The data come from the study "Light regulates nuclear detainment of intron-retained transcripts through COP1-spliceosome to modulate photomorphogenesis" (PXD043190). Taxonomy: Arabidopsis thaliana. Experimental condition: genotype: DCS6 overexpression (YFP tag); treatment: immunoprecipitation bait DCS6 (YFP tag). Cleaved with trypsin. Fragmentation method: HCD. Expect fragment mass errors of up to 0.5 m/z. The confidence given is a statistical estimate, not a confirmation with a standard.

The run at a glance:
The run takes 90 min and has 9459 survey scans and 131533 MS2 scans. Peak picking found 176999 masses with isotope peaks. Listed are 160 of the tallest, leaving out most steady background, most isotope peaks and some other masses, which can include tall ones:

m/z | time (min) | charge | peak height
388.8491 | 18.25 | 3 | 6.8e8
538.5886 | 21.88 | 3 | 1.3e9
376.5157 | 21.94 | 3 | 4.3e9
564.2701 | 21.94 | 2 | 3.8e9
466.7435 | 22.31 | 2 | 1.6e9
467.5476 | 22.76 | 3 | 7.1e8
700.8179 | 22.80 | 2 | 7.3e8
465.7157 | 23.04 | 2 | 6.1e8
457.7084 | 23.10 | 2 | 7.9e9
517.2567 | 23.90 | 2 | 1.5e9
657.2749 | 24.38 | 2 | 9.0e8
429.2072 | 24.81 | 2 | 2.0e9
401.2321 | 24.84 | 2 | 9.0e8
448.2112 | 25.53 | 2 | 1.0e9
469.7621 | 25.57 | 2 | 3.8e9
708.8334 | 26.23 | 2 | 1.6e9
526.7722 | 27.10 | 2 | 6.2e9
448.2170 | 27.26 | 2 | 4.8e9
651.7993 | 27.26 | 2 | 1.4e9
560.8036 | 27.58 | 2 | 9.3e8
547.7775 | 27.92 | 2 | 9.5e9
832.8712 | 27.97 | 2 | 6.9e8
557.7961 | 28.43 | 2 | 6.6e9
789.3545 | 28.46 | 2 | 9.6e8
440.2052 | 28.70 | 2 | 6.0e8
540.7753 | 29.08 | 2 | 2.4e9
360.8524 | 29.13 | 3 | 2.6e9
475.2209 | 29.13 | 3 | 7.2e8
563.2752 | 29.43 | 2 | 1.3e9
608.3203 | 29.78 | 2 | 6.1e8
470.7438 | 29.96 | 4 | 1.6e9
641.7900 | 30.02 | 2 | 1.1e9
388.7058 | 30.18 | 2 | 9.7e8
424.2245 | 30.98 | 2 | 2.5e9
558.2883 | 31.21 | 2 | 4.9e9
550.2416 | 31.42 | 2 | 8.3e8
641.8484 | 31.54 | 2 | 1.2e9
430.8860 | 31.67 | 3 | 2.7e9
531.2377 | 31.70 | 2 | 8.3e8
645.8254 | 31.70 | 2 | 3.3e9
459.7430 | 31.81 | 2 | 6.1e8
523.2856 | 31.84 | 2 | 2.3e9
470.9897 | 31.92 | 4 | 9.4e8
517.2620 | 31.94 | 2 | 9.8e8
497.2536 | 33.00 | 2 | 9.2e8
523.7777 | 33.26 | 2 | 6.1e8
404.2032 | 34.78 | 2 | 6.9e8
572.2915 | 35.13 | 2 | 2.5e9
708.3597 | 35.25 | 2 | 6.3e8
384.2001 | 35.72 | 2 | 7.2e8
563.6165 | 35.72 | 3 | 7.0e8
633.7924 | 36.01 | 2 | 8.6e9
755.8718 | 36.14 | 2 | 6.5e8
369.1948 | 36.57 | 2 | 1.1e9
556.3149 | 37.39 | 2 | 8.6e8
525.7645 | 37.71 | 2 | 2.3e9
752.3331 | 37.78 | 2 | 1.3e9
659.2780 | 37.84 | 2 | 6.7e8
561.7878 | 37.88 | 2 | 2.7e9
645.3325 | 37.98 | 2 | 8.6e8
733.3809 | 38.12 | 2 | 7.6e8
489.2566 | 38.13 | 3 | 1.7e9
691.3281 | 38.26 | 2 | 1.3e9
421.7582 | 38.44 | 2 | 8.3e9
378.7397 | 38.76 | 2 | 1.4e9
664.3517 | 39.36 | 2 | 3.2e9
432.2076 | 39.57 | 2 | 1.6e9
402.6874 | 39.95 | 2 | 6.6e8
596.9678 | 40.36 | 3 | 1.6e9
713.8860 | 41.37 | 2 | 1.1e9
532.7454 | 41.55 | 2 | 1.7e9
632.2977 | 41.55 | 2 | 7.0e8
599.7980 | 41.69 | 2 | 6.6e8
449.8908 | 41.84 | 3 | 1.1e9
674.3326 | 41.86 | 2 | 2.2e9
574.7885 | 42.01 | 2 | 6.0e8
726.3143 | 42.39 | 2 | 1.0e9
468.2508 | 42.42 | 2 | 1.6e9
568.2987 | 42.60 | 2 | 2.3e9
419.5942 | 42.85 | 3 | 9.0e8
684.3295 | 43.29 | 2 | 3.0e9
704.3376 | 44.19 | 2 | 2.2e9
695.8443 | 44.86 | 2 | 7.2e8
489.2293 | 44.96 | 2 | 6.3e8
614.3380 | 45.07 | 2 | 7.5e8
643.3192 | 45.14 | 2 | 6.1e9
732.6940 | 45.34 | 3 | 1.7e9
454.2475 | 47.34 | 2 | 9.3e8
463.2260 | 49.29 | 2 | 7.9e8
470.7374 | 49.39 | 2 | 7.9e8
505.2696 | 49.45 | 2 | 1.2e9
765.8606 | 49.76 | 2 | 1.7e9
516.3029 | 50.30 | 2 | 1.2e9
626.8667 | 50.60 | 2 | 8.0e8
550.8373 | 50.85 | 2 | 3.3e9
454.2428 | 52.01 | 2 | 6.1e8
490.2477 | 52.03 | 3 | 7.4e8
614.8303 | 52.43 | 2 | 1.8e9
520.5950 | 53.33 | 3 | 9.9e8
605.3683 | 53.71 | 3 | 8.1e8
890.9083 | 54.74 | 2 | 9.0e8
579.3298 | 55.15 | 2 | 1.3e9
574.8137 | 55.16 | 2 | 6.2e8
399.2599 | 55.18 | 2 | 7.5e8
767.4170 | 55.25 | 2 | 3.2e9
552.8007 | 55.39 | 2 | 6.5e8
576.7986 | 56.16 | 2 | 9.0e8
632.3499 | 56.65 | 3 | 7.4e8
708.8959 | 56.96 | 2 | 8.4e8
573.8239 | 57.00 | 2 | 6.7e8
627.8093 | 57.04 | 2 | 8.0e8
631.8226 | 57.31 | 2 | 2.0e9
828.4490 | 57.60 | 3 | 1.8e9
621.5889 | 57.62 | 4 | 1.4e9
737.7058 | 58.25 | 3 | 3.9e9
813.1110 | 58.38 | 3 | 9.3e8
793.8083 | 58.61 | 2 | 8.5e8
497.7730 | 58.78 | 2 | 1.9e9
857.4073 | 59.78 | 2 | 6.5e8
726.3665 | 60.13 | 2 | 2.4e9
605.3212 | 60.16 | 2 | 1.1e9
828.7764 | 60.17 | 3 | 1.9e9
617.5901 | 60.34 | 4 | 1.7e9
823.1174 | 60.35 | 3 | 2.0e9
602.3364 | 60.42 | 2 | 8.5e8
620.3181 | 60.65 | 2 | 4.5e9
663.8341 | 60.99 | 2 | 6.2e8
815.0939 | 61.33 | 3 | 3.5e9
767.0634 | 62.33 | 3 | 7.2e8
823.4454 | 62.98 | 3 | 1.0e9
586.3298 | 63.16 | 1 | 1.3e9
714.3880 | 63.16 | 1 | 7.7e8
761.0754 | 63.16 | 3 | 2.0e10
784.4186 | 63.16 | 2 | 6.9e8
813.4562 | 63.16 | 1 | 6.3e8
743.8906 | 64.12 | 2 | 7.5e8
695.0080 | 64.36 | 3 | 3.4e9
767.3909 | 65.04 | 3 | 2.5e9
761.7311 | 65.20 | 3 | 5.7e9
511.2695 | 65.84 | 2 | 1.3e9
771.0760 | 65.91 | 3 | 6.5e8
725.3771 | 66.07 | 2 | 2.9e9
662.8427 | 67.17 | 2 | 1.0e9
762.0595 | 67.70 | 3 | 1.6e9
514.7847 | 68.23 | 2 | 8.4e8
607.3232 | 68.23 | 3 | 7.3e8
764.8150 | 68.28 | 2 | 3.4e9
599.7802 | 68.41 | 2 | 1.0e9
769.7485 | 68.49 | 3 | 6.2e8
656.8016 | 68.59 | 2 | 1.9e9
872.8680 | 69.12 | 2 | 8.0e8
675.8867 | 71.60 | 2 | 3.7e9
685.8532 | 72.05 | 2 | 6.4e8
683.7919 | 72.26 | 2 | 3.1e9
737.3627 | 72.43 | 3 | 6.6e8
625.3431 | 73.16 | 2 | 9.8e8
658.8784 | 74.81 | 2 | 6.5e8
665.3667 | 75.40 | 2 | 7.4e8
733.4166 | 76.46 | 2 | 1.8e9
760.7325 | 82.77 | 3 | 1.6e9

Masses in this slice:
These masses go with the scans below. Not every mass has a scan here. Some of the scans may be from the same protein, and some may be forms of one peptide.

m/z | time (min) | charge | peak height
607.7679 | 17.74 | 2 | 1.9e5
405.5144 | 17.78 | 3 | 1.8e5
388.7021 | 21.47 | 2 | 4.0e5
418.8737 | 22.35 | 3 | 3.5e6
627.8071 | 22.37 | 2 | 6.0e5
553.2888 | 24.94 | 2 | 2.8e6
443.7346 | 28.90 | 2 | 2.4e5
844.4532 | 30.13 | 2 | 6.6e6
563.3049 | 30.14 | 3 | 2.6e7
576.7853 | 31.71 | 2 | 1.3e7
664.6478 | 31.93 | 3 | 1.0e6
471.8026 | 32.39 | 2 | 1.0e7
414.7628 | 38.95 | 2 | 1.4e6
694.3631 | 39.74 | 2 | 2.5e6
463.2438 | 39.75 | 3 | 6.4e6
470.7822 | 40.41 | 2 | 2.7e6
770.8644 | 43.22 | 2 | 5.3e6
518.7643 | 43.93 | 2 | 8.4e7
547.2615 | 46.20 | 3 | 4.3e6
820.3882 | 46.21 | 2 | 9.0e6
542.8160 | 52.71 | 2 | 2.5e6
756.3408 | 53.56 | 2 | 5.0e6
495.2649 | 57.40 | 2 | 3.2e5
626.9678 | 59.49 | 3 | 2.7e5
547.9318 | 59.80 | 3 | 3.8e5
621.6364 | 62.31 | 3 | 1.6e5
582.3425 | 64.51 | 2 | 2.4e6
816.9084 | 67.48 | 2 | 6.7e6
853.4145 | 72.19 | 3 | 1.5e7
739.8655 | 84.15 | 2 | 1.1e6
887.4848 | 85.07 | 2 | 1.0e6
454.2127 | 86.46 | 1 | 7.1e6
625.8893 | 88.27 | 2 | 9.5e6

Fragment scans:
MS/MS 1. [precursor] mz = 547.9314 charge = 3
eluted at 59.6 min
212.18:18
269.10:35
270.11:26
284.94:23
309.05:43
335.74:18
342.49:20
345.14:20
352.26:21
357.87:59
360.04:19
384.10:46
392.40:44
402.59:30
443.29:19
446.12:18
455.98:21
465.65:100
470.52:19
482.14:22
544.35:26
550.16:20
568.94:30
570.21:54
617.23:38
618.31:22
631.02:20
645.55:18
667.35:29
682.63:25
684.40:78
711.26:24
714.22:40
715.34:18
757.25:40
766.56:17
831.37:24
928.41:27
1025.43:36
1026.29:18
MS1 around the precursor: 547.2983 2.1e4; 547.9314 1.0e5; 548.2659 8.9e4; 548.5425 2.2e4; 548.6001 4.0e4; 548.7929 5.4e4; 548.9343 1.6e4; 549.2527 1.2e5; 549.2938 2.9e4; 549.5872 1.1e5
Fragment assignments: 269.10 [y2], 384.10 [y3], 570.21 [y5], 684.40 [y6], 831.37 [y7], 928.41 [y8], 1025.43 [y9], 617.23 [b5], 309.05 [b5++], 714.22 [b6], 357.87 [b6++], 715.34 [b6 13C], 1026.29 [y9 13C]
Likeliest peptide: FGFHQPPFNSVDHL [0.99]
Protein: Bifunctional adenosine 5'-phosphosulfate phosphorylase/adenylylsulfatase HINT4 (HINT4, Q84VV6)

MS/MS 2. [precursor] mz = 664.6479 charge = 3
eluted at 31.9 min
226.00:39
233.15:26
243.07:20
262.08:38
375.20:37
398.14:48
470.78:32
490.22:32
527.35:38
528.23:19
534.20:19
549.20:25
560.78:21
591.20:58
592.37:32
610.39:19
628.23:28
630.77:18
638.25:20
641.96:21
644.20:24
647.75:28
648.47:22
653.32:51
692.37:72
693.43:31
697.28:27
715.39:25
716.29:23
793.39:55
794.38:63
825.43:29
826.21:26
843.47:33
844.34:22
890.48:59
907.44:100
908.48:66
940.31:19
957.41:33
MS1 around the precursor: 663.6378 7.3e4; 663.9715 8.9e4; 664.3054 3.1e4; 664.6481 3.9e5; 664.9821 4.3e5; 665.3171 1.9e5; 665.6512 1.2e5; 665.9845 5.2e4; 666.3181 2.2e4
Fragment assignments: 262.08 [y2], 375.20 [y3], 490.22 [y4], 591.20 [y5], 692.37 [y6], 793.39 [y7], 907.44 [y8], 398.14 [b3], 527.35 [b4], 628.23 [b5], 715.39 [b6], 843.47 [b7], 957.41 [b8], 243.07 [b2-H2O], 697.28 [b6-H2O], 825.43 [b7-H2O], 534.20 [b9-H2O++], 641.96 [b11-H2O++], 233.15 [a2], 630.77 [y11-NH3++ or y11-H2O++], 693.43 [y6 13C], 844.34 [b7 13C], 908.48 [y8 13C]
Likeliest peptide: FLHETSQNQNTTTDLDK [0.99]
Protein: BED-type domain-containing protein (AXX17_At3g15430, A0A178VM53)

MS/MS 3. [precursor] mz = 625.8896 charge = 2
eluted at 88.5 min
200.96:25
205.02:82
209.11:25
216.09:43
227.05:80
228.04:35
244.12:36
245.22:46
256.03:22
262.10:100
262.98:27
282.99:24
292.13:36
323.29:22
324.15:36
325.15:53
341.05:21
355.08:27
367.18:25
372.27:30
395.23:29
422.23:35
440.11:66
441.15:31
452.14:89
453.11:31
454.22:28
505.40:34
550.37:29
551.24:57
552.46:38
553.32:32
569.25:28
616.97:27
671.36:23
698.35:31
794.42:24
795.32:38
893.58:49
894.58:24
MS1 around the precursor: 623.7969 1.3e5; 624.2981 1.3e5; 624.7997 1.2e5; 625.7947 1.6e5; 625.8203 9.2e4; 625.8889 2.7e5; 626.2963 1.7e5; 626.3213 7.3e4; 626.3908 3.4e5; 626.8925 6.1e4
Fragment assignments: none
Likeliest peptide: not identified

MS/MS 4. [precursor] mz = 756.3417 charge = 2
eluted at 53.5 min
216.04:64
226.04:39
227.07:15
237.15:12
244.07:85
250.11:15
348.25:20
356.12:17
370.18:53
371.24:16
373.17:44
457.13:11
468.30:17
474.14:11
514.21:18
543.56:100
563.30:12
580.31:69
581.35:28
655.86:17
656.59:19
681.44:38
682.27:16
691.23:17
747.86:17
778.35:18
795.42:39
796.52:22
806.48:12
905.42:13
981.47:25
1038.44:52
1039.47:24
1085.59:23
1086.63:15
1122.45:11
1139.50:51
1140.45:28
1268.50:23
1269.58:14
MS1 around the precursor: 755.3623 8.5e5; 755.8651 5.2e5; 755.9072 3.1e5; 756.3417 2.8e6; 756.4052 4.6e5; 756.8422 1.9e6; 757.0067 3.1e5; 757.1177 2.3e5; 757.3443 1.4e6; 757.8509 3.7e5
Fragment assignments: 370.18 [y3], 580.31 [y5], 681.44 [y6], 795.42 [y7], 981.47 [y8], 1038.44 [y9], 1139.50 [y10], 1268.50 [y11], 244.07 [b2], 373.17 [b3], 474.14 [b4], 563.30 [y5-NH3], 778.35 [y7-NH3], 1122.45 [y10-NH3], 226.04 [b2-H2O], 356.12 [b3-NH3], 457.13 [b4-NH3], 514.21 [b5-NH3], 216.04 [a2], 371.24 [y3 13C], 581.35 [y5 13C], 682.27 [y6 13C], 796.52 [y7 13C], 1039.47 [y9 13C], 1140.45 [y10 13C], 1269.58 [y11 13C]
Likeliest peptide: NEETGWNTPIHVD [0.99]
Protein: Glutamate decarboxylase 2 (GAD2, Q42472)

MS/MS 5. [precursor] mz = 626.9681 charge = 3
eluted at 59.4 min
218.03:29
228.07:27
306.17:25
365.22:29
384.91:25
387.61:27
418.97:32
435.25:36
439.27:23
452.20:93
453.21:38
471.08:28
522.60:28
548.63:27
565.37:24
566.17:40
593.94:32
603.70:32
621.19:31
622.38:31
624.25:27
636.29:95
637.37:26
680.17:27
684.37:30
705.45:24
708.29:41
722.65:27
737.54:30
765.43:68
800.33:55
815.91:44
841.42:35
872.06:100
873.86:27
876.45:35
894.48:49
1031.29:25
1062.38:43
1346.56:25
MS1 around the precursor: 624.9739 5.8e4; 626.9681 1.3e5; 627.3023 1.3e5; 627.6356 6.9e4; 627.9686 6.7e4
Fragment assignments: 218.03 [y2], 365.22 [y3], 452.20 [y4], 565.37 [y5], 636.29 [y6], 765.43 [y7], 894.48 [y8], 1346.56 [y12], 815.91 [y15++], 306.17 [b3], 418.97 [b4], 622.38 [b11++], 548.63 [b10-H2O++], 705.45 [b13-H2O++], 621.19 [precursor-H2O+++], 453.21 [y4 13C], 637.37 [y6 13C]
Likeliest peptide: M[Oxidation]TGINHSDLEEALSFAK [0.99]
Protein: Uncharacterized protein AT4g30990 (F6I18.100, O65551)

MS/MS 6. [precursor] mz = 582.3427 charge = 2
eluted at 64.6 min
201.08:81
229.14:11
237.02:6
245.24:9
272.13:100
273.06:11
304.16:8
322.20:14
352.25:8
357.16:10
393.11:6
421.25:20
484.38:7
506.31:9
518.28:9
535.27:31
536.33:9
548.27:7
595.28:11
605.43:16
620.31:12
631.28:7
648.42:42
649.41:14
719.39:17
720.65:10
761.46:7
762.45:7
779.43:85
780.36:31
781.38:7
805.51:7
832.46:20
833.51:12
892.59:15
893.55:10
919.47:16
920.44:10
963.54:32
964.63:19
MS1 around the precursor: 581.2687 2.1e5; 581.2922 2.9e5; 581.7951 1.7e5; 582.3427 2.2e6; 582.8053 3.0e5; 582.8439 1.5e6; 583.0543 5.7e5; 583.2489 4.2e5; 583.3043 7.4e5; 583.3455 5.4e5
Fragment assignments: 245.24 [y2], 595.28 [y5], 779.43 [y7], 892.59 [y8], 963.54 [y9], 201.08 [b2], 272.13 [b3], 805.51 [b8], 919.47 [b9], 761.46 [y7-H2O], 357.16 [a4], 780.36 [y7 13C], 893.55 [y8 13C], 920.44 [b9 13C], 964.63 [y9 13C]
Likeliest peptide: SIALPSHVNIL [0.50]; alternatively SIALPSHVNLL [0.50]
Protein: Exocyst complex component SEC5A (SEC5A, Q8S3U9) (or a close relative)

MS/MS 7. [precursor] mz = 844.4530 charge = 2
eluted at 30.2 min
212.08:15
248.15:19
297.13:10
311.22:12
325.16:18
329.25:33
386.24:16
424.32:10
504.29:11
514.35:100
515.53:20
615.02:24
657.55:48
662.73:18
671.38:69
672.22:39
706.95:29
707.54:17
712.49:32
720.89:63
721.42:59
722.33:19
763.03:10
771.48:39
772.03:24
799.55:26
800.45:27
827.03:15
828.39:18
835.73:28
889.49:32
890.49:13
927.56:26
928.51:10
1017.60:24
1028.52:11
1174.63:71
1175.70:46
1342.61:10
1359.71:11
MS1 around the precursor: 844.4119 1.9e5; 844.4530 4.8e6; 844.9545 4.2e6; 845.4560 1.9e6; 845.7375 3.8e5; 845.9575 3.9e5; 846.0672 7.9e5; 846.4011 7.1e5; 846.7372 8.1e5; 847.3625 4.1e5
Fragment assignments: 248.15 [y3], 671.38 [y7], 799.55 [y8], 1174.63 [y11], 1359.71 [y13], 329.25 [b3], 386.24 [b4], 514.35 [b5], 889.49 [b8], 1017.60 [b9], 615.02 [b11++], 720.89 [b13++], 311.22 [b3-H2O], 771.48 [b14++ or y15-H2O++], 835.73 [precursor-H2O++], 515.53 [b5 13C], 672.22 [y7 13C], 890.49 [b8 13C], 1175.70 [y11 13C]
Likeliest peptide: KAEGKPYDKPNIVTGA [0.99]
Protein: Glutamate decarboxylase 2 (GAD2, Q42472)

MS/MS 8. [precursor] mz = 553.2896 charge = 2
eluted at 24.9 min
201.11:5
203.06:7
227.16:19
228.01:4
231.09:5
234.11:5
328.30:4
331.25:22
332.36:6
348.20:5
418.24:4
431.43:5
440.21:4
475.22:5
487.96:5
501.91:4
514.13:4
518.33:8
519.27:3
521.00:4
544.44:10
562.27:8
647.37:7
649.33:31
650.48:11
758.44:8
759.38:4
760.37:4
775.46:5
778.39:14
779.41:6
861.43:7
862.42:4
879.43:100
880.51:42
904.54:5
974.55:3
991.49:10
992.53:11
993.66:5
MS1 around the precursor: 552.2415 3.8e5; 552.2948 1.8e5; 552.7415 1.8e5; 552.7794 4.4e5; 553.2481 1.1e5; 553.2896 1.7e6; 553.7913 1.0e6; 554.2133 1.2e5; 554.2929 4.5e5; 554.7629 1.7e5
Fragment assignments: 234.11 [y2], 331.25 [y3], 418.24 [y4], 475.22 [y5], 562.27 [y6], 649.33 [y7], 778.39 [y8], 879.43 [y9], 992.53 [y10], 227.16 [b2], 328.30 [b3], 775.46 [b8], 760.37 [y8-H2O], 861.43 [y9-H2O], 974.55 [y10-H2O], 650.48 [y7 13C], 779.41 [y8 13C], 880.51 [y9 13C], 993.66 [y10 13C]
Likeliest peptide: LITESSGSPSK [0.99]
Protein: Exocyst complex component SEC5A (SEC5A, Q8S3U9)

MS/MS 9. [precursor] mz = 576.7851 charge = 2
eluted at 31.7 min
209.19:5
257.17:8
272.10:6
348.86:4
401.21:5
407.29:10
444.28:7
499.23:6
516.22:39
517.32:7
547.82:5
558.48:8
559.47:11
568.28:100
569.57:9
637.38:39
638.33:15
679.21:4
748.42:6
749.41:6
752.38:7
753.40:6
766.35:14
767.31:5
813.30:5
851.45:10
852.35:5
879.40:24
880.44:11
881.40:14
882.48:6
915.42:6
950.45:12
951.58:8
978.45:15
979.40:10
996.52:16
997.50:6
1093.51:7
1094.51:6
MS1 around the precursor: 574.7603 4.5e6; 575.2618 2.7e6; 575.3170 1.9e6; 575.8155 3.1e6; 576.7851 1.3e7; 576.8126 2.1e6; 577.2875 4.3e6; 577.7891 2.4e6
Fragment assignments: 637.38 [y5], 752.38 [y6], 881.40 [y7], 996.52 [y8], 272.10 [b2], 401.21 [b3], 516.22 [b4], 679.21 [b5], 766.35 [b6], 879.40 [b7], 978.45 [b8], 257.17 [y2-NH3], 499.23 [b4-NH3], 748.42 [b6-H2O], 851.45 [a7], 950.45 [a8], 517.32 [b4 13C], 638.33 [y5 13C], 767.31 [b6 13C], 880.44 [b7 13C], 882.48 [y7 13C], 979.40 [b8 13C], 997.50 [y8 13C]
Likeliest peptide: RDEDYSLVR [0.99]
Protein: Bifunctional adenosine 5'-phosphosulfate phosphorylase/adenylylsulfatase HINT4 (HINT4, Q84VV6)

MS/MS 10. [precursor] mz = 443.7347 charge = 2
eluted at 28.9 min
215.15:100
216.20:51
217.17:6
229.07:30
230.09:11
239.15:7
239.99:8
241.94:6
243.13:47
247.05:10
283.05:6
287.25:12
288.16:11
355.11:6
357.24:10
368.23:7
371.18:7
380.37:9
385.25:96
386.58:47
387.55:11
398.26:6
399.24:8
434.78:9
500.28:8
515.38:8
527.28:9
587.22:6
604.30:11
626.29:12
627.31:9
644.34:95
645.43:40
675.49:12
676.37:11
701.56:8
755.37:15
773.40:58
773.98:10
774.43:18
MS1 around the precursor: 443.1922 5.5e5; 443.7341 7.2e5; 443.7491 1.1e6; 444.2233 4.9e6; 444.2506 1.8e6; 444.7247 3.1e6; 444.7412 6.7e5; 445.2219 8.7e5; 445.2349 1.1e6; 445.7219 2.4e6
Fragment assignments: 288.16 [y2], 385.25 [y3], 500.28 [y4], 587.22 [y5], 644.34 [y6], 773.40 [y7], 243.13 [b2], 368.23 [y3-NH3], 626.29 [y6-H2O], 755.37 [y7-H2O], 215.15 [a2], 434.78 [precursor-H2O++], 645.43 [y6 13C]
Likeliest peptide: LEGSDPIR [0.99]
Protein: NusB/RsmB/TIM44 domain-containing protein (At4g26370, A0A654FSY8)

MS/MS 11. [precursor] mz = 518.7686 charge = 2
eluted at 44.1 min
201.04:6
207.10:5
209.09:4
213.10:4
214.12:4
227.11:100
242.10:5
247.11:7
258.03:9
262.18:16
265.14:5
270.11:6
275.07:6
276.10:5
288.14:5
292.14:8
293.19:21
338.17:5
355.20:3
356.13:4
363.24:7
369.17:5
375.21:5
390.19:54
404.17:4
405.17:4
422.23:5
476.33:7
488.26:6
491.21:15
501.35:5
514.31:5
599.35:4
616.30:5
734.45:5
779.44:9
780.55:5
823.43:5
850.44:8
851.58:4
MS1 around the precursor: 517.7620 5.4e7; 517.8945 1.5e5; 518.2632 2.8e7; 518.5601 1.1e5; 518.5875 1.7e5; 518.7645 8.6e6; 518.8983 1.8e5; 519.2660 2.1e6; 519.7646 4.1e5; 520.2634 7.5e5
Fragment assignments: 262.18 [y2], 375.21 [y3], 488.26 [y4], 616.30 [y5], 779.44 [y6], 390.19 [y6++], 850.44 [y7], 258.03 [b3], 599.35 [y5-NH3], 780.55 [y6 13C], 851.58 [y7 13C]
Likeliest peptide: DAAYQIIKD [0.99]
Protein: Glutamate decarboxylase 2 (GAD2, Q42472)

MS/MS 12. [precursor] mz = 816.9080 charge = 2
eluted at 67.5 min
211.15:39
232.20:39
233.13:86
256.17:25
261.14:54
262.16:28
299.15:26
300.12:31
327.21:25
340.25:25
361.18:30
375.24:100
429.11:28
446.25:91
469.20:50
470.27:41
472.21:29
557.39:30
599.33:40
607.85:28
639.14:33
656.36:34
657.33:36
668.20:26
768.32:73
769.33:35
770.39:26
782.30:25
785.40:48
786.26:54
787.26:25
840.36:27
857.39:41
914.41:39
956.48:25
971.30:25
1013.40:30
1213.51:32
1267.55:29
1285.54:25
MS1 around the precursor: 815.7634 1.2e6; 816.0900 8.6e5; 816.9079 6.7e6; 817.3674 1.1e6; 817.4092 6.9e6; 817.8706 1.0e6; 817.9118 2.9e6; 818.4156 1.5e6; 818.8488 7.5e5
Fragment assignments: 232.20 [y3], 261.14 [b2], 375.24 [b3], 446.25 [b4], 656.36 [b6], 785.40 [b7], 914.41 [b8], 429.11 [b4-NH3], 768.32 [b7-NH3], 1213.51 [b11-H2O], 1285.54 [b12-NH3], 233.13 [a2], 769.33 [b7-NH3 13C]
Likeliest peptide: LFNAPLEESETAVGVG [0.90]
Protein: Glutamate decarboxylase 2 (GAD2, Q42472)

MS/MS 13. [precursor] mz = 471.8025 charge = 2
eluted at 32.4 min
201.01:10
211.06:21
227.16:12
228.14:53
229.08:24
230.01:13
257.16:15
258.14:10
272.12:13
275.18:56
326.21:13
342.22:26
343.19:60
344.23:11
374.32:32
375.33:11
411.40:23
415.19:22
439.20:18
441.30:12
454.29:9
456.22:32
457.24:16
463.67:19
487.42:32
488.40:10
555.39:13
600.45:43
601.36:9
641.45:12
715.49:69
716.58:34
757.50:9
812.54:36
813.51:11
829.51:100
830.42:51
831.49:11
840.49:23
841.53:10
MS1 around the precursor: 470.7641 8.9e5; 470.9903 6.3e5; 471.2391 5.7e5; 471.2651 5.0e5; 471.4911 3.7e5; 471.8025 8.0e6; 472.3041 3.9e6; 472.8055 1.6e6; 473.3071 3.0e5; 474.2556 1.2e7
Fragment assignments: 275.18 [y2], 374.32 [y3], 487.42 [y4], 600.45 [y5], 715.49 [y6], 829.51 [y7], 415.19 [y7++], 228.14 [b2], 343.19 [b3], 456.22 [b4], 257.16 [y2-H2O], 211.06 [b2-NH3], 326.21 [b3-NH3], 439.20 [b4-NH3], 375.33 [y3 13C], 488.40 [y4 13C], 601.36 [y5 13C], 716.58 [y6 13C], 830.42 [y7 13C]
Likeliest peptide: LNDLLVKK [0.99]
Protein: Glutamate decarboxylase 2 (GAD2, Q42472)

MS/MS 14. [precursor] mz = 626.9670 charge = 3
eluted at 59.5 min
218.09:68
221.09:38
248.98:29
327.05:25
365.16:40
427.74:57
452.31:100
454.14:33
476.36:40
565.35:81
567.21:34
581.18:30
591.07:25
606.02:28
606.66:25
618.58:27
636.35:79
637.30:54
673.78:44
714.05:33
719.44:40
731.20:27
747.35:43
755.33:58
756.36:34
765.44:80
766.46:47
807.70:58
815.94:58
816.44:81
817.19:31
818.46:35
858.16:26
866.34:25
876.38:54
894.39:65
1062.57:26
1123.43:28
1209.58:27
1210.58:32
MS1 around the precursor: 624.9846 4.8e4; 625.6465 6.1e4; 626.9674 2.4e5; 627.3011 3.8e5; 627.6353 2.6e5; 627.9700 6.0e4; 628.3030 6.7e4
The same precursor as scan 5 and at about the same time. Shared peaks include scan 5's y2, y3, y4, y5, y6, y7, y8 and y15++.
Fragment assignments: 218.09 [y2], 365.16 [y3], 452.31 [y4], 565.35 [y5], 636.35 [y6], 765.44 [y7], 894.39 [y8], 1209.58 [y11], 673.78 [y12++], 731.20 [y13++], 815.94 [y15++], 866.34 [y16++], 248.98 [b2], 221.09 [a2], 858.16 [b16-H2O++ or y16-NH3++], 766.46 [y7 13C]
Likeliest peptide: M[Oxidation]TGINHSDLEEALSFAK [0.99]
Protein: Uncharacterized protein AT4g30990 (F6I18.100, O65551)

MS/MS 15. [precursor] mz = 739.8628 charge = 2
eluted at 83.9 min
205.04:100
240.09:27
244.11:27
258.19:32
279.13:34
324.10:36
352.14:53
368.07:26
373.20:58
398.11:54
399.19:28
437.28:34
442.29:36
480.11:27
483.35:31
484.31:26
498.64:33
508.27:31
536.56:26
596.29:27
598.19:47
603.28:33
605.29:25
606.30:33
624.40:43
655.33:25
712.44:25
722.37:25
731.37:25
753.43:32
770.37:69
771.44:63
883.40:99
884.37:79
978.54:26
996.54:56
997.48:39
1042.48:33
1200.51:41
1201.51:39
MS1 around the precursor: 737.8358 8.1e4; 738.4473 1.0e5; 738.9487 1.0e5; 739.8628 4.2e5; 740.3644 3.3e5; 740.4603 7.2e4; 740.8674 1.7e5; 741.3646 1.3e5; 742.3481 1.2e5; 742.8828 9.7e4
Fragment assignments: 279.13 [y2], 483.35 [y4], 596.29 [y5], 258.19 [b3], 373.20 [b4], 598.19 [b7], 655.33 [b8], 770.37 [b9], 883.40 [b10], 996.54 [b11], 1200.51 [b13], 240.09 [b3-H2O], 978.54 [b11-H2O], 442.29 [a5], 997.48 [b11 13C], 1201.51 [b13 13C]
Likeliest peptide: VASDPGAGDILM[Oxidation]GFL [0.99]
Protein: Plastidal glycolate/glycerate translocator 1, chloroplastic (PLGG1, Q9FVQ4)

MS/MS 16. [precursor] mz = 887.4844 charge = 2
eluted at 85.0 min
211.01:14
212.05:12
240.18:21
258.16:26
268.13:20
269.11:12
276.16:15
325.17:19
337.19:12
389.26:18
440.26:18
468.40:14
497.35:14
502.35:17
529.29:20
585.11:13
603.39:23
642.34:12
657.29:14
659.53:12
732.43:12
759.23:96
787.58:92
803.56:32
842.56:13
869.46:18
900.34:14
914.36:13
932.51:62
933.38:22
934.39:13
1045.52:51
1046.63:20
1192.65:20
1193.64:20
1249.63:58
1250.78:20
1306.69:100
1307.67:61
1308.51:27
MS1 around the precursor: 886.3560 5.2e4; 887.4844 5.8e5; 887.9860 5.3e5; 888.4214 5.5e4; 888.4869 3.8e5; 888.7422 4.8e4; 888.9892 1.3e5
Fragment assignments: 276.16 [y2], 389.26 [y3], 502.35 [y4], 603.39 [y5], 732.43 [y6], 803.56 [y7], 932.51 [y8], 1045.52 [y9], 1192.65 [y10], 1249.63 [y11], 1306.69 [y12], 759.23 [y14++], 787.58 [y15++], 258.16 [b3], 468.40 [b5], 842.56 [b9], 240.18 [b3-H2O], 337.19 [b4-H2O], 440.26 [a5], 497.35 [a6], 933.38 [y8 13C], 1046.63 [y9 13C], 1250.78 [y11 13C], 1307.67 [y12 13C]
Likeliest peptide: SLGPLGGFIEAETLLEK [0.99]
Protein: Bifunctional adenosine 5'-phosphosulfate phosphorylase/adenylylsulfatase HINT4 (HINT4, Q84VV6)

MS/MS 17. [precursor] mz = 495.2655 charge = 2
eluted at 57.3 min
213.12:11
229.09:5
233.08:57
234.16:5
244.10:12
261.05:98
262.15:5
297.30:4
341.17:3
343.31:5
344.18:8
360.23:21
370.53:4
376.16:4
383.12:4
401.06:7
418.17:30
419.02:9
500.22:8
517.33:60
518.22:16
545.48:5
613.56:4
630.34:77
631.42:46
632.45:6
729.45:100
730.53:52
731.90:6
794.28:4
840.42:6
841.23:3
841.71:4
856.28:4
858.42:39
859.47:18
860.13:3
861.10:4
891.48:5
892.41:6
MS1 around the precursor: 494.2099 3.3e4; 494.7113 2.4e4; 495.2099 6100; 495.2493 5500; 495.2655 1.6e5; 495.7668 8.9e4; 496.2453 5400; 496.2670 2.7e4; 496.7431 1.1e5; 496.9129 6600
Fragment assignments: 418.17 [y3], 517.33 [y4], 630.34 [y5], 729.45 [y6], 858.42 [y7], 261.05 [b2], 360.23 [b3], 344.18 [y2-NH3], 500.22 [y4-NH3], 840.42 [y7-H2O], 233.08 [a2], 419.02 [y3 13C], 518.22 [y4 13C], 730.53 [y6 13C], 841.23 [y7-H2O 13C], 859.47 [y7 13C]
Likeliest peptide: MEVIVGWR [0.99]
Protein: Glutamate decarboxylase 2 (GAD2, Q42472)

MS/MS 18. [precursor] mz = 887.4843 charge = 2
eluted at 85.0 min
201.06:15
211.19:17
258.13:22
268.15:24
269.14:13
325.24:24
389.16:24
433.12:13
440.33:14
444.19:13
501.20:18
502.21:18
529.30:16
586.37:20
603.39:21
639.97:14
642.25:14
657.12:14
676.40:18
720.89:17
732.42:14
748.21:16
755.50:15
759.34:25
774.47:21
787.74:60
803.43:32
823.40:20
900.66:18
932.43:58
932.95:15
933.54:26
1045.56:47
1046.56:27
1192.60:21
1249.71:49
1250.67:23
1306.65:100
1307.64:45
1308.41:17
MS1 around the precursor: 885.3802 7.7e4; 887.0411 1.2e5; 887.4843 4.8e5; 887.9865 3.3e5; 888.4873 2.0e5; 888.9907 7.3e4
The same precursor as scan 16 and at about the same time. Recurring here: scan 16's y7, y8, y9, y10, y11, y12, y14++ and y15++.
Fragment assignments: 389.16 [y3], 603.39 [y5], 732.42 [y6], 803.43 [y7], 932.43 [y8], 1045.56 [y9], 1192.60 [y10], 1249.71 [y11], 1306.65 [y12], 759.34 [y14++], 787.74 [y15++], 201.06 [b2], 258.13 [b3], 586.37 [y5-NH3], 440.33 [a5], 1046.56 [y9 13C], 1250.67 [y11 13C], 1307.64 [y12 13C]
Likeliest peptide: SLGPLGGFIEAETLLEK [0.99]
Protein: Bifunctional adenosine 5'-phosphosulfate phosphorylase/adenylylsulfatase HINT4 (HINT4, Q84VV6)

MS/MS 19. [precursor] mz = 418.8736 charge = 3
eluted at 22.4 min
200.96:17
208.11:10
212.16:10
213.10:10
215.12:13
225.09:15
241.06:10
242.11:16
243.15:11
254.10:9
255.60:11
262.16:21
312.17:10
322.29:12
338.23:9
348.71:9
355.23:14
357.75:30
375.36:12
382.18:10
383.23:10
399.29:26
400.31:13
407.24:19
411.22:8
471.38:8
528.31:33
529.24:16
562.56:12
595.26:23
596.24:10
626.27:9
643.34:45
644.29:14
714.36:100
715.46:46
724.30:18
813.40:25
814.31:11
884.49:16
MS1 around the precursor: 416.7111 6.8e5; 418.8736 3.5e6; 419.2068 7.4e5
Fragment assignments: 262.16 [y2], 399.29 [y3], 528.31 [y4], 643.34 [y5], 322.29 [y5++], 714.36 [y6], 357.75 [y6++], 813.40 [y7], 407.24 [y7++], 884.49 [y8], 242.11 [b2], 626.27 [y5-NH3], 355.23 [b7-H2O++], 644.29 [y5 13C], 715.46 [y6 13C], 814.31 [y7 13C]
Likeliest peptide: LQEAVADEHSR [0.99]
Protein: Uncharacterized protein AT4g30990 (F6I18.100, O65551)

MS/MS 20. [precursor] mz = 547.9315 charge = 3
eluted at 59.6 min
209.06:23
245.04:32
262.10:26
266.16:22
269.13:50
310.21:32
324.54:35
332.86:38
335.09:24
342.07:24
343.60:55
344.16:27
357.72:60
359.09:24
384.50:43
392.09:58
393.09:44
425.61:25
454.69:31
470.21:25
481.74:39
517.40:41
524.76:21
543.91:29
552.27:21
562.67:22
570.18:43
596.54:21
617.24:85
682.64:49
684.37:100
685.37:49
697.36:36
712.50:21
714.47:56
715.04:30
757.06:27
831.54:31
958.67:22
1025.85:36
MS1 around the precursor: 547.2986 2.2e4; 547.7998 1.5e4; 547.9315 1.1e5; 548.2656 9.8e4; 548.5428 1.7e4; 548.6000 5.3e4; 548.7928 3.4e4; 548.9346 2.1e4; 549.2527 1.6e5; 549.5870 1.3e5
The same precursor as scan 1 and at about the same time. The peaks in common include scan 1's b5, b6, b6++, y2, y3, y5, y6 and y7.
Fragment assignments: 269.13 [y2], 384.50 [y3], 570.18 [y5], 684.37 [y6], 831.54 [y7], 617.24 [b5], 714.47 [b6], 357.72 [b6++], 958.67 [b8], 552.27 [y5-H2O], 685.37 [y6 13C]
Likeliest peptide: FGFHQPPFNSVDHL [0.99]
Protein: Bifunctional adenosine 5'-phosphosulfate phosphorylase/adenylylsulfatase HINT4 (HINT4, Q84VV6)

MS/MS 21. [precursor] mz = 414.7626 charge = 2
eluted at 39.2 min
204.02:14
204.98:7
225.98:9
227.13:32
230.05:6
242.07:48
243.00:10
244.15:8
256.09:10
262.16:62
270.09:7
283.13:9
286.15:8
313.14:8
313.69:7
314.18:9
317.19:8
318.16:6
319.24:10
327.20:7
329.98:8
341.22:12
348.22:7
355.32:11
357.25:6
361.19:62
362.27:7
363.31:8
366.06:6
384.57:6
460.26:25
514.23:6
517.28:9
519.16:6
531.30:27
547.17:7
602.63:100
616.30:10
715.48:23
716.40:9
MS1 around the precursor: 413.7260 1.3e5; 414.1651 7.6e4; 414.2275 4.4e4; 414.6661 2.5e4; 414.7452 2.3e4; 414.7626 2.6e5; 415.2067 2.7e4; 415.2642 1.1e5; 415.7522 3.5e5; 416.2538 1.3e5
Fragment assignments: 262.16 [y2], 361.19 [y3], 460.26 [y4], 531.30 [y5], 715.48 [y7], 227.13 [b2], 514.23 [y5-NH3], 341.22 [a4], 362.27 [y3 13C], 716.40 [y7 13C]
Likeliest peptide: LLAAVVDK [0.99]
Protein: NusB/RsmB/TIM44 domain-containing protein (At4g26370, A0A654FSY8)

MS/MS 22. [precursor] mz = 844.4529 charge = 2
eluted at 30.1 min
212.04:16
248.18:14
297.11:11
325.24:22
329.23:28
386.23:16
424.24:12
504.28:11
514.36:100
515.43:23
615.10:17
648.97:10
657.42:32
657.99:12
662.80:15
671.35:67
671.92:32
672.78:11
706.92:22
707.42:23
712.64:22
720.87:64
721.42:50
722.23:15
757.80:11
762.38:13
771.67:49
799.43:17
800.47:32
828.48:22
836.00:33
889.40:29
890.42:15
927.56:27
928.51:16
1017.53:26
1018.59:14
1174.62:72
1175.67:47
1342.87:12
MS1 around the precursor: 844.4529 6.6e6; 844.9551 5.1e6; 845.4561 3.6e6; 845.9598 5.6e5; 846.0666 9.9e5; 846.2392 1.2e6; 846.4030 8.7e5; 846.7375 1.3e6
Same precursor as scan 7 and at about the same time. Shared peaks include scan 7's b8, b9, b11++, b13++, y3, y7, y8 and y11.
Fragment assignments: 248.18 [y3], 671.35 [y7], 799.43 [y8], 1174.62 [y11], 329.23 [b3], 386.23 [b4], 514.36 [b5], 889.40 [b8], 1017.53 [b9], 615.10 [b11++], 720.87 [b13++], 771.67 [b14++ or y15-H2O++], 515.43 [b5 13C], 890.42 [b8 13C], 1018.59 [b9 13C], 1175.67 [y11 13C]
Likeliest peptide: KAEGKPYDKPNIVTGA [0.99]
Protein: Glutamate decarboxylase 2 (GAD2, Q42472)

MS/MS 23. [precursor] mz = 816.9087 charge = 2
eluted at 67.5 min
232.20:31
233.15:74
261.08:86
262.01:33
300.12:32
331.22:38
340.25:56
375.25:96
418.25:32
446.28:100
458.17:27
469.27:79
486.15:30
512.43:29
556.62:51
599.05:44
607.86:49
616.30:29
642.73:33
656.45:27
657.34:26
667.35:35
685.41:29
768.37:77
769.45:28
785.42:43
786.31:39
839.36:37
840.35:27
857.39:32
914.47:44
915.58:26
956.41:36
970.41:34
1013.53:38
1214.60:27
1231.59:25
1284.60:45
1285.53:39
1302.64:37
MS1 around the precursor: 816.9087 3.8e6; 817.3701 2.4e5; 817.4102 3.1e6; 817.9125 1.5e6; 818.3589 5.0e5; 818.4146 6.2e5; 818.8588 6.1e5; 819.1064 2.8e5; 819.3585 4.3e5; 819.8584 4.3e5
The same precursor as scan 12 and at about the same time. Recurring here: that scan's b2, b3, b4, b6, b7, b8 and y3.
Fragment assignments: 232.20 [y3], 331.22 [y4], 261.08 [b2], 375.25 [b3], 446.28 [b4], 656.45 [b6], 785.42 [b7], 914.47 [b8], 1231.59 [b11], 1302.64 [b12], 768.37 [b7-NH3], 1214.60 [b11-NH3], 1284.60 [b12-H2O], 233.15 [a2], 418.25 [a4], 769.45 [b7-NH3 13C], 915.58 [b8 13C], 1285.53 [b12-H2O 13C]
Likeliest peptide: LFNAPLEESETAVGVG [0.99]
Protein: Glutamate decarboxylase 2 (GAD2, Q42472)

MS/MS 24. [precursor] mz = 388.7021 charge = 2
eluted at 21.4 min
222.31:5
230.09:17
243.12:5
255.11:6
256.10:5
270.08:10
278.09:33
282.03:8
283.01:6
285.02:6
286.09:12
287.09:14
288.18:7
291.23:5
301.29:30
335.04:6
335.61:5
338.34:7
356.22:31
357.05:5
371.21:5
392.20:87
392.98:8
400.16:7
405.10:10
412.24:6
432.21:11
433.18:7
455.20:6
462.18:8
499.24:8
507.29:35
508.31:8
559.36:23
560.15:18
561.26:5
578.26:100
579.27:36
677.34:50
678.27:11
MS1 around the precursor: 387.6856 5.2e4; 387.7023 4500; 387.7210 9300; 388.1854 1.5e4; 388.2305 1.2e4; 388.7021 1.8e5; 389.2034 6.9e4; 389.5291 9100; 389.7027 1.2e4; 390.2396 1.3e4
Fragment assignments: 278.09 [y2], 335.04 [y3], 392.20 [y4], 507.29 [y5], 578.26 [y6], 677.34 [y7], 270.08 [b3], 499.24 [b6], 508.31 [y5 13C], 579.27 [y6 13C], 678.27 [y7 13C]
Likeliest peptide: VVADGGMK [0.85]; alternatively VVADMNK [0.15]
Protein: Rubisco accumulation factor 1.1, chloroplastic (RAF1.1, Q9LKR8)

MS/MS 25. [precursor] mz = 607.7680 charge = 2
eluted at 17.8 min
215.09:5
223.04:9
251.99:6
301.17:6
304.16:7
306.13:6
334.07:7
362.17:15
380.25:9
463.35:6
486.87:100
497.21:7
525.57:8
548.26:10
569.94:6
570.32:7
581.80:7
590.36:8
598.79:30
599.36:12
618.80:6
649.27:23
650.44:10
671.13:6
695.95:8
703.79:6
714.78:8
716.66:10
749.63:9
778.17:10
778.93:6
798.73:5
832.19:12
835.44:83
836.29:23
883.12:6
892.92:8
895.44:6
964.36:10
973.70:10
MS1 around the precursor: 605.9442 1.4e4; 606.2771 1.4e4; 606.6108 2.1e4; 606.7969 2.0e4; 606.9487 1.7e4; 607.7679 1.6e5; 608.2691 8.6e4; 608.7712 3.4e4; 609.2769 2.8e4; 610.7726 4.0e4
Fragment assignments: 304.16 [y2], 649.27 [y5], 778.17 [y6], 835.44 [y7], 486.87 [y8++], 380.25 [b3], 362.17 [b3-H2O], 548.26 [b5-H2O], 215.09 [a2], 598.79 [precursor-H2O++], 650.44 [y5 13C], 836.29 [y7 13C]
Likeliest peptide: ELHGESEEER [0.99]
Protein: Rubisco accumulation factor 1.1, chloroplastic (RAF1.1, Q9LKR8)

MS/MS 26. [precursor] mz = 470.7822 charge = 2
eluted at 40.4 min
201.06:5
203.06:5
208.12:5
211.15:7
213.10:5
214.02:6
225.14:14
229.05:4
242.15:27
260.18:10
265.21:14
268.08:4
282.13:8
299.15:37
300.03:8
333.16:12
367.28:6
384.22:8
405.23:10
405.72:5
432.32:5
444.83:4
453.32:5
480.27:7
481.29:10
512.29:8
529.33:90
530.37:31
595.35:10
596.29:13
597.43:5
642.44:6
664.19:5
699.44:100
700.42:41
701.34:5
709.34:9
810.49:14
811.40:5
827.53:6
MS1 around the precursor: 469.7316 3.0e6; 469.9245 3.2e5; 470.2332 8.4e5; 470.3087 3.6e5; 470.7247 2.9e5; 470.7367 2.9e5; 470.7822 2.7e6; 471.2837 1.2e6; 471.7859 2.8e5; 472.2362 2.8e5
Fragment assignments: 333.16 [y3], 432.32 [y4], 529.33 [y5], 265.21 [y5++], 642.44 [y6], 699.44 [y7], 827.53 [y8], 242.15 [b2], 299.15 [b3], 512.29 [y5-NH3], 810.49 [y8-NH3], 405.23 [y8-H2O++], 225.14 [b2-NH3], 282.13 [b3-NH3], 481.29 [a5], 530.37 [y5 13C], 700.42 [y7 13C], 811.40 [y8-NH3 13C]
Likeliest peptide: LQGLPVASR [0.99]
Protein: Nodulin-like protein (At2g34350, O80784)

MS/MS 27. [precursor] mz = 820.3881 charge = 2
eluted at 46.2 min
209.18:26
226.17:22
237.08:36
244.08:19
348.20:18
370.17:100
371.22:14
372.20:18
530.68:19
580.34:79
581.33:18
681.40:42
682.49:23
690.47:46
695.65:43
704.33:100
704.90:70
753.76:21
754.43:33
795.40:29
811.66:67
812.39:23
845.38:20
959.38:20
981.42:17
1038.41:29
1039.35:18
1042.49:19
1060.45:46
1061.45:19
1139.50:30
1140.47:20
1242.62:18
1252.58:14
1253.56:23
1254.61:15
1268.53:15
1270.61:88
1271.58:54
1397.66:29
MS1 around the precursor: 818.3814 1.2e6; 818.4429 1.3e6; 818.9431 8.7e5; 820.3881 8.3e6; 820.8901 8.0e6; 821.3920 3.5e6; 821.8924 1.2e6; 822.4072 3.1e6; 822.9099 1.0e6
Against scan 4, the neutral mass is about 128.09 Da heavier. The peaks in common include scan 4's y3, y5, y6, y7, y8, y9, y10 and y11. Moved by the same mass: scan 4's b2 to 372.20 (b3 here).
Fragment assignments: 370.17 [y3], 580.34 [y5], 681.40 [y6], 795.40 [y7], 981.42 [y8], 1038.41 [y9], 1139.50 [y10], 1268.53 [y11], 1397.66 [y12], 372.20 [b3], 845.38 [b7], 959.38 [b8], 1060.45 [b9], 530.68 [b9++], 1270.61 [b11], 704.33 [b12++], 690.47 [y12-H2O++], 226.17 [b2-NH3], 1042.49 [b9-H2O], 1252.58 [b11-H2O], 1253.56 [b11-NH3], 1242.62 [a11], 811.66 [precursor-H2O++], 371.22 [y3 13C], 581.33 [y5 13C], 682.49 [y6 13C], 1039.35 [y9 13C], 1061.45 [b9 13C], 1254.61 [b11-NH3 13C], 1271.58 [b11 13C]
Likeliest peptide: KNEETGWNTPIHVD [0.99]
Protein: Glutamate decarboxylase 2 (GAD2, Q42472)

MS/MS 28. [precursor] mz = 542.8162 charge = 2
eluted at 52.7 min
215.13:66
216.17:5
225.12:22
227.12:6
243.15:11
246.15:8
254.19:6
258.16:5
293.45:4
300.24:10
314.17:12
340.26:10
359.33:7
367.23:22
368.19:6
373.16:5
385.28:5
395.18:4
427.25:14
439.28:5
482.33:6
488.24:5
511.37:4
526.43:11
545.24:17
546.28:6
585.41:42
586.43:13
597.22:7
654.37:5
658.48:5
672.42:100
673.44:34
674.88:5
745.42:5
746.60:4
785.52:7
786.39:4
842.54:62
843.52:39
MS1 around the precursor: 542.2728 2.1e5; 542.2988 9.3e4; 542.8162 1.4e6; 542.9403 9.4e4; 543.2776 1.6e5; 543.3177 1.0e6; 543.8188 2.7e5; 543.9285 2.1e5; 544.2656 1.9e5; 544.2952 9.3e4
Fragment assignments: 246.15 [y2], 359.33 [y3], 488.24 [y4], 585.41 [y5], 672.42 [y6], 785.52 [y7], 842.54 [y8], 243.15 [b2], 300.24 [b3], 597.22 [b6], 654.37 [y6-H2O], 225.12 [b2-H2O], 395.18 [b4-H2O], 482.33 [b5-H2O], 215.13 [a2], 385.28 [a4], 586.43 [y5 13C], 673.44 [y6 13C], 843.52 [y8 13C]
Likeliest peptide: ELGISPEIVK [0.99]
Protein: DEAD-box ATP-dependent RNA helicase 53, mitochondrial (RH53, Q9LUW5)

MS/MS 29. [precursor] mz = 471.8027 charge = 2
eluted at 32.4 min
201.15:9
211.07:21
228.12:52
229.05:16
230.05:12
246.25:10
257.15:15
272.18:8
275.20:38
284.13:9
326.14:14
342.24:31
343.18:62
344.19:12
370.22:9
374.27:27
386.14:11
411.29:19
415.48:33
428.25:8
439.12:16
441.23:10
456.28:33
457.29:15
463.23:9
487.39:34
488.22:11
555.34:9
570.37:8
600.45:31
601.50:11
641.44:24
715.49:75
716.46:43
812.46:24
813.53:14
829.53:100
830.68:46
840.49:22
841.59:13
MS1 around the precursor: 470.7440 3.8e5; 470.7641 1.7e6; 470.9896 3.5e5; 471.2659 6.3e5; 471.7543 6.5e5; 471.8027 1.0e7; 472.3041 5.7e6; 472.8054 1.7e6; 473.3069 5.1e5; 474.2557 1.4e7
The same precursor as scan 13 and at about the same time. The peaks in common include that scan's b4, y2, y3, y4, y5, y6, y7 and y7++.
Fragment assignments: 275.20 [y2], 374.27 [y3], 487.39 [y4], 600.45 [y5], 715.49 [y6], 829.53 [y7], 415.48 [y7++], 228.12 [b2], 343.18 [b3], 456.28 [b4], 257.15 [y2-H2O], 812.46 [y7-NH3], 211.07 [b2-NH3], 326.14 [b3-NH3], 428.25 [a4], 488.22 [y4 13C], 601.50 [y5 13C], 716.46 [y6 13C], 813.53 [y7-NH3 13C], 830.68 [y7 13C]
Likeliest peptide: LNDLLVKK [0.99]
Protein: Glutamate decarboxylase 2 (GAD2, Q42472)

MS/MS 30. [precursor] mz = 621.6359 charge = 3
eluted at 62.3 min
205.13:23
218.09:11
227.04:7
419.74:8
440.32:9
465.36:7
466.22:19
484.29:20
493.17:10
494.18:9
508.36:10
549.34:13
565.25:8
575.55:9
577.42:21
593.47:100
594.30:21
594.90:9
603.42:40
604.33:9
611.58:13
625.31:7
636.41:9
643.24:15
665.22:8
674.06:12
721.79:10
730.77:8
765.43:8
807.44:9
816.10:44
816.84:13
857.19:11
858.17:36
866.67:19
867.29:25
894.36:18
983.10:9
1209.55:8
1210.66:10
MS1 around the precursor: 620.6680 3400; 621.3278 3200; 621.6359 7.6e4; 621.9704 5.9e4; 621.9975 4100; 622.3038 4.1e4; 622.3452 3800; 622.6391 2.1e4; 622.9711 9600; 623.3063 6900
Relative to scan 14, this peptide measures about 15.99 Da lighter. The peaks in common include scan 14's y6, y7, y8, y11, y12++, y13++, y15++ and y16++.
Fragment assignments: 218.09 [y2], 227.04 [y4++], 565.25 [y5], 636.41 [y6], 765.43 [y7], 894.36 [y8], 1209.55 [y11], 674.06 [y12++], 730.77 [y13++], 816.10 [y15++], 866.67 [y16++], 721.79 [y13-H2O++], 419.74 [b8-H2O++], 205.13 [a2]
Likeliest peptide: MTGINHSDLEEALSFAK [0.99]
Protein: Uncharacterized protein AT4g30990 (F6I18.100, O65551)

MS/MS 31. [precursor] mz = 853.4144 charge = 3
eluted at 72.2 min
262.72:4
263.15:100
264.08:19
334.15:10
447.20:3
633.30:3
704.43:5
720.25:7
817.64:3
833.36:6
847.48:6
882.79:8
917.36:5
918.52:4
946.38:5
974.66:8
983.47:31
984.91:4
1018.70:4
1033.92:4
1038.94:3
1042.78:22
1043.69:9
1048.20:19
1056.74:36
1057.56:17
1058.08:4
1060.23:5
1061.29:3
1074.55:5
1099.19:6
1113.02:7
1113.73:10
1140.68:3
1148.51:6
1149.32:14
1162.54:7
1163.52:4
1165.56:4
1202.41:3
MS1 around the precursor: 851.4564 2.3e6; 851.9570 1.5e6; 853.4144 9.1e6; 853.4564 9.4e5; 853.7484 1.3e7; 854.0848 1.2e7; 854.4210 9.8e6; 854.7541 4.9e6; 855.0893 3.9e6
Fragment assignments: 263.15 [y2], 334.15 [y3], 447.20 [y4], 704.43 [b12++], 882.79 [b16++], 1056.74 [b20++], 1113.02 [b21++], 1148.51 [b22++], 633.30 [y6-H2O]
Likeliest peptide: KNEETGWNTPIHVDAASGGFIAPF [0.90]
Protein: Glutamate decarboxylase 2 (GAD2, Q42472)

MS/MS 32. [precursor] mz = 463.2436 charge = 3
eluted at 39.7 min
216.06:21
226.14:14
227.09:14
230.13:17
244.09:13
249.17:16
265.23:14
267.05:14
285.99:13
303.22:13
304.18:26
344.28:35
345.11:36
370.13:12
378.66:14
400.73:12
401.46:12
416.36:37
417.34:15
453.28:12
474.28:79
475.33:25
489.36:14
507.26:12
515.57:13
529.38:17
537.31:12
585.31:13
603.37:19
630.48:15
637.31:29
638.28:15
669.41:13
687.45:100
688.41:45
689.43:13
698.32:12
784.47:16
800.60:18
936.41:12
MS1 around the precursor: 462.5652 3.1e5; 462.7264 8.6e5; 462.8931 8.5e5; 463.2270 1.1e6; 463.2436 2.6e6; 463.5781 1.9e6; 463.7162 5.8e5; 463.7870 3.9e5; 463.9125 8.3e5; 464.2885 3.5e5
Fragment assignments: 303.22 [y2], 416.36 [y3], 529.38 [y4], 265.23 [y4++], 630.48 [y5], 687.45 [y6], 344.28 [y6++], 230.13 [y6+++], 800.60 [y7], 400.73 [y7++], 515.57 [y9++], 637.31 [y11++], 244.09 [b2], 226.14 [b2-H2O], 216.06 [a2], 688.41 [y6 13C]
Likeliest peptide: NEDNDIGTIIKR [0.99]
Protein: Rhodanese-like domain-containing protein 9, chloroplastic (STR9, O48529)

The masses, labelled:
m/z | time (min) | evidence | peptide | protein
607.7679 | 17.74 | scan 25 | ELHGESEEER | RAF1.1
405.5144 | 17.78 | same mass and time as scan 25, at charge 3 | ELHGESEEER | RAF1.1
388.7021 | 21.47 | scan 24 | VVADGGMK | RAF1.1
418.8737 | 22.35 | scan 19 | LQEAVADEHSR | F6I18.100
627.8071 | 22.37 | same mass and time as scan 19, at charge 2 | LQEAVADEHSR | F6I18.100
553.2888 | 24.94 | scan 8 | LITESSGSPSK | SEC5A
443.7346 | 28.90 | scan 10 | LEGSDPIR | NusB/RsmB/TIM44 domain-containing protein (A0A654FSY8)
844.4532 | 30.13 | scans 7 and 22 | KAEGKPYDKPNIVTGA | GAD2
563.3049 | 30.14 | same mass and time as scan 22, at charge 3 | KAEGKPYDKPNIVTGA | GAD2
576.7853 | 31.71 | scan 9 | RDEDYSLVR | HINT4
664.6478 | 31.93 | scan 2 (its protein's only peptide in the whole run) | FLHETSQNQNTTTDLDK | BED-type domain-containing protein (A0A178VM53) (rests on one peptide)
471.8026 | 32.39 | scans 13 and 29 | LNDLLVKK | GAD2
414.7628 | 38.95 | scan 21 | LLAAVVDK | NusB/RsmB/TIM44 domain-containing protein (A0A654FSY8)
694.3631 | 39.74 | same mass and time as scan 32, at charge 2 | NEDNDIGTIIKR | STR9
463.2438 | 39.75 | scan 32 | NEDNDIGTIIKR | STR9
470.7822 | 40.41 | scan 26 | LQGLPVASR | Nodulin-like protein (O80784)
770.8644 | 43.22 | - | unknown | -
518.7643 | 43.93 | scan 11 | DAAYQIIKD | GAD2
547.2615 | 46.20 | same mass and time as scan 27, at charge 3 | KNEETGWNTPIHVD | GAD2
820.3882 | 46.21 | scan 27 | KNEETGWNTPIHVD | GAD2
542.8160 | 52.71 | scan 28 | ELGISPEIVK | RH53
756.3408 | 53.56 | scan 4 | NEETGWNTPIHVD | GAD2
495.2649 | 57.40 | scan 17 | MEVIVGWR | GAD2
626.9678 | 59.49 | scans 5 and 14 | M[Oxidation]TGINHSDLEEALSFAK | F6I18.100
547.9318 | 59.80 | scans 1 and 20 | FGFHQPPFNSVDHL | HINT4
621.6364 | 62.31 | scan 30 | MTGINHSDLEEALSFAK | F6I18.100
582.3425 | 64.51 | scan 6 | SIALPSHVNIL (I or L uncertain) | SEC5A (or a close relative)
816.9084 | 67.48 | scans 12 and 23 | LFNAPLEESETAVGVG | GAD2
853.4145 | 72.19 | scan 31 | KNEETGWNTPIHVDAASGGFIAPF | GAD2
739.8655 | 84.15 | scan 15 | VASDPGAGDILM[Oxidation]GFL | PLGG1
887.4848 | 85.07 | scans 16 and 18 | SLGPLGGFIEAETLLEK | HINT4
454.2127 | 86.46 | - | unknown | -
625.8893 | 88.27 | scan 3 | unknown | -

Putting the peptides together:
- Scans 1, 9, 16, 18 and 20: 3 peptides of Bifunctional adenosine 5'-phosphosulfate phosphorylase/adenylylsulfatase HINT4 (HINT4, Q84VV6). These scans cover residues 60-68, 89-102 and 122-138 of its 146 residues.
- Scans 4, 7, 11, 12, 13, 17, 22, 23, 27, 29 and 31: 8 peptides of Glutamate decarboxylase 2 (GAD2, Q42472). These scans cover residues 39-47, 106-121, 145-160, 223-253 and 474-481 of its 494 residues.
- Scans 5, 14, 19 and 30: 2 peptides of Uncharacterized protein AT4g30990 (F6I18.100, O65551). These scans cover residues 510-526 and 2822-2832 of its 2895 residues.
- Scans 6 and 8: 2 peptides of Exocyst complex component SEC5A (SEC5A, Q8S3U9). These scans cover residues 203-213 and 377-387 of its 1090 residues. 1 of the peptides could also come from a close relative.
- Scans 10 and 21: 2 peptides of NusB/RsmB/TIM44 domain-containing protein (At4g26370, A0A654FSY8). These scans cover residues 113-120 and 199-206 of its 301 residues.
- Scans 24 and 25: 2 peptides of Rubisco accumulation factor 1.1, chloroplastic (RAF1.1, Q9LKR8). These scans cover residues 253-262 and 386-393 of its 434 residues.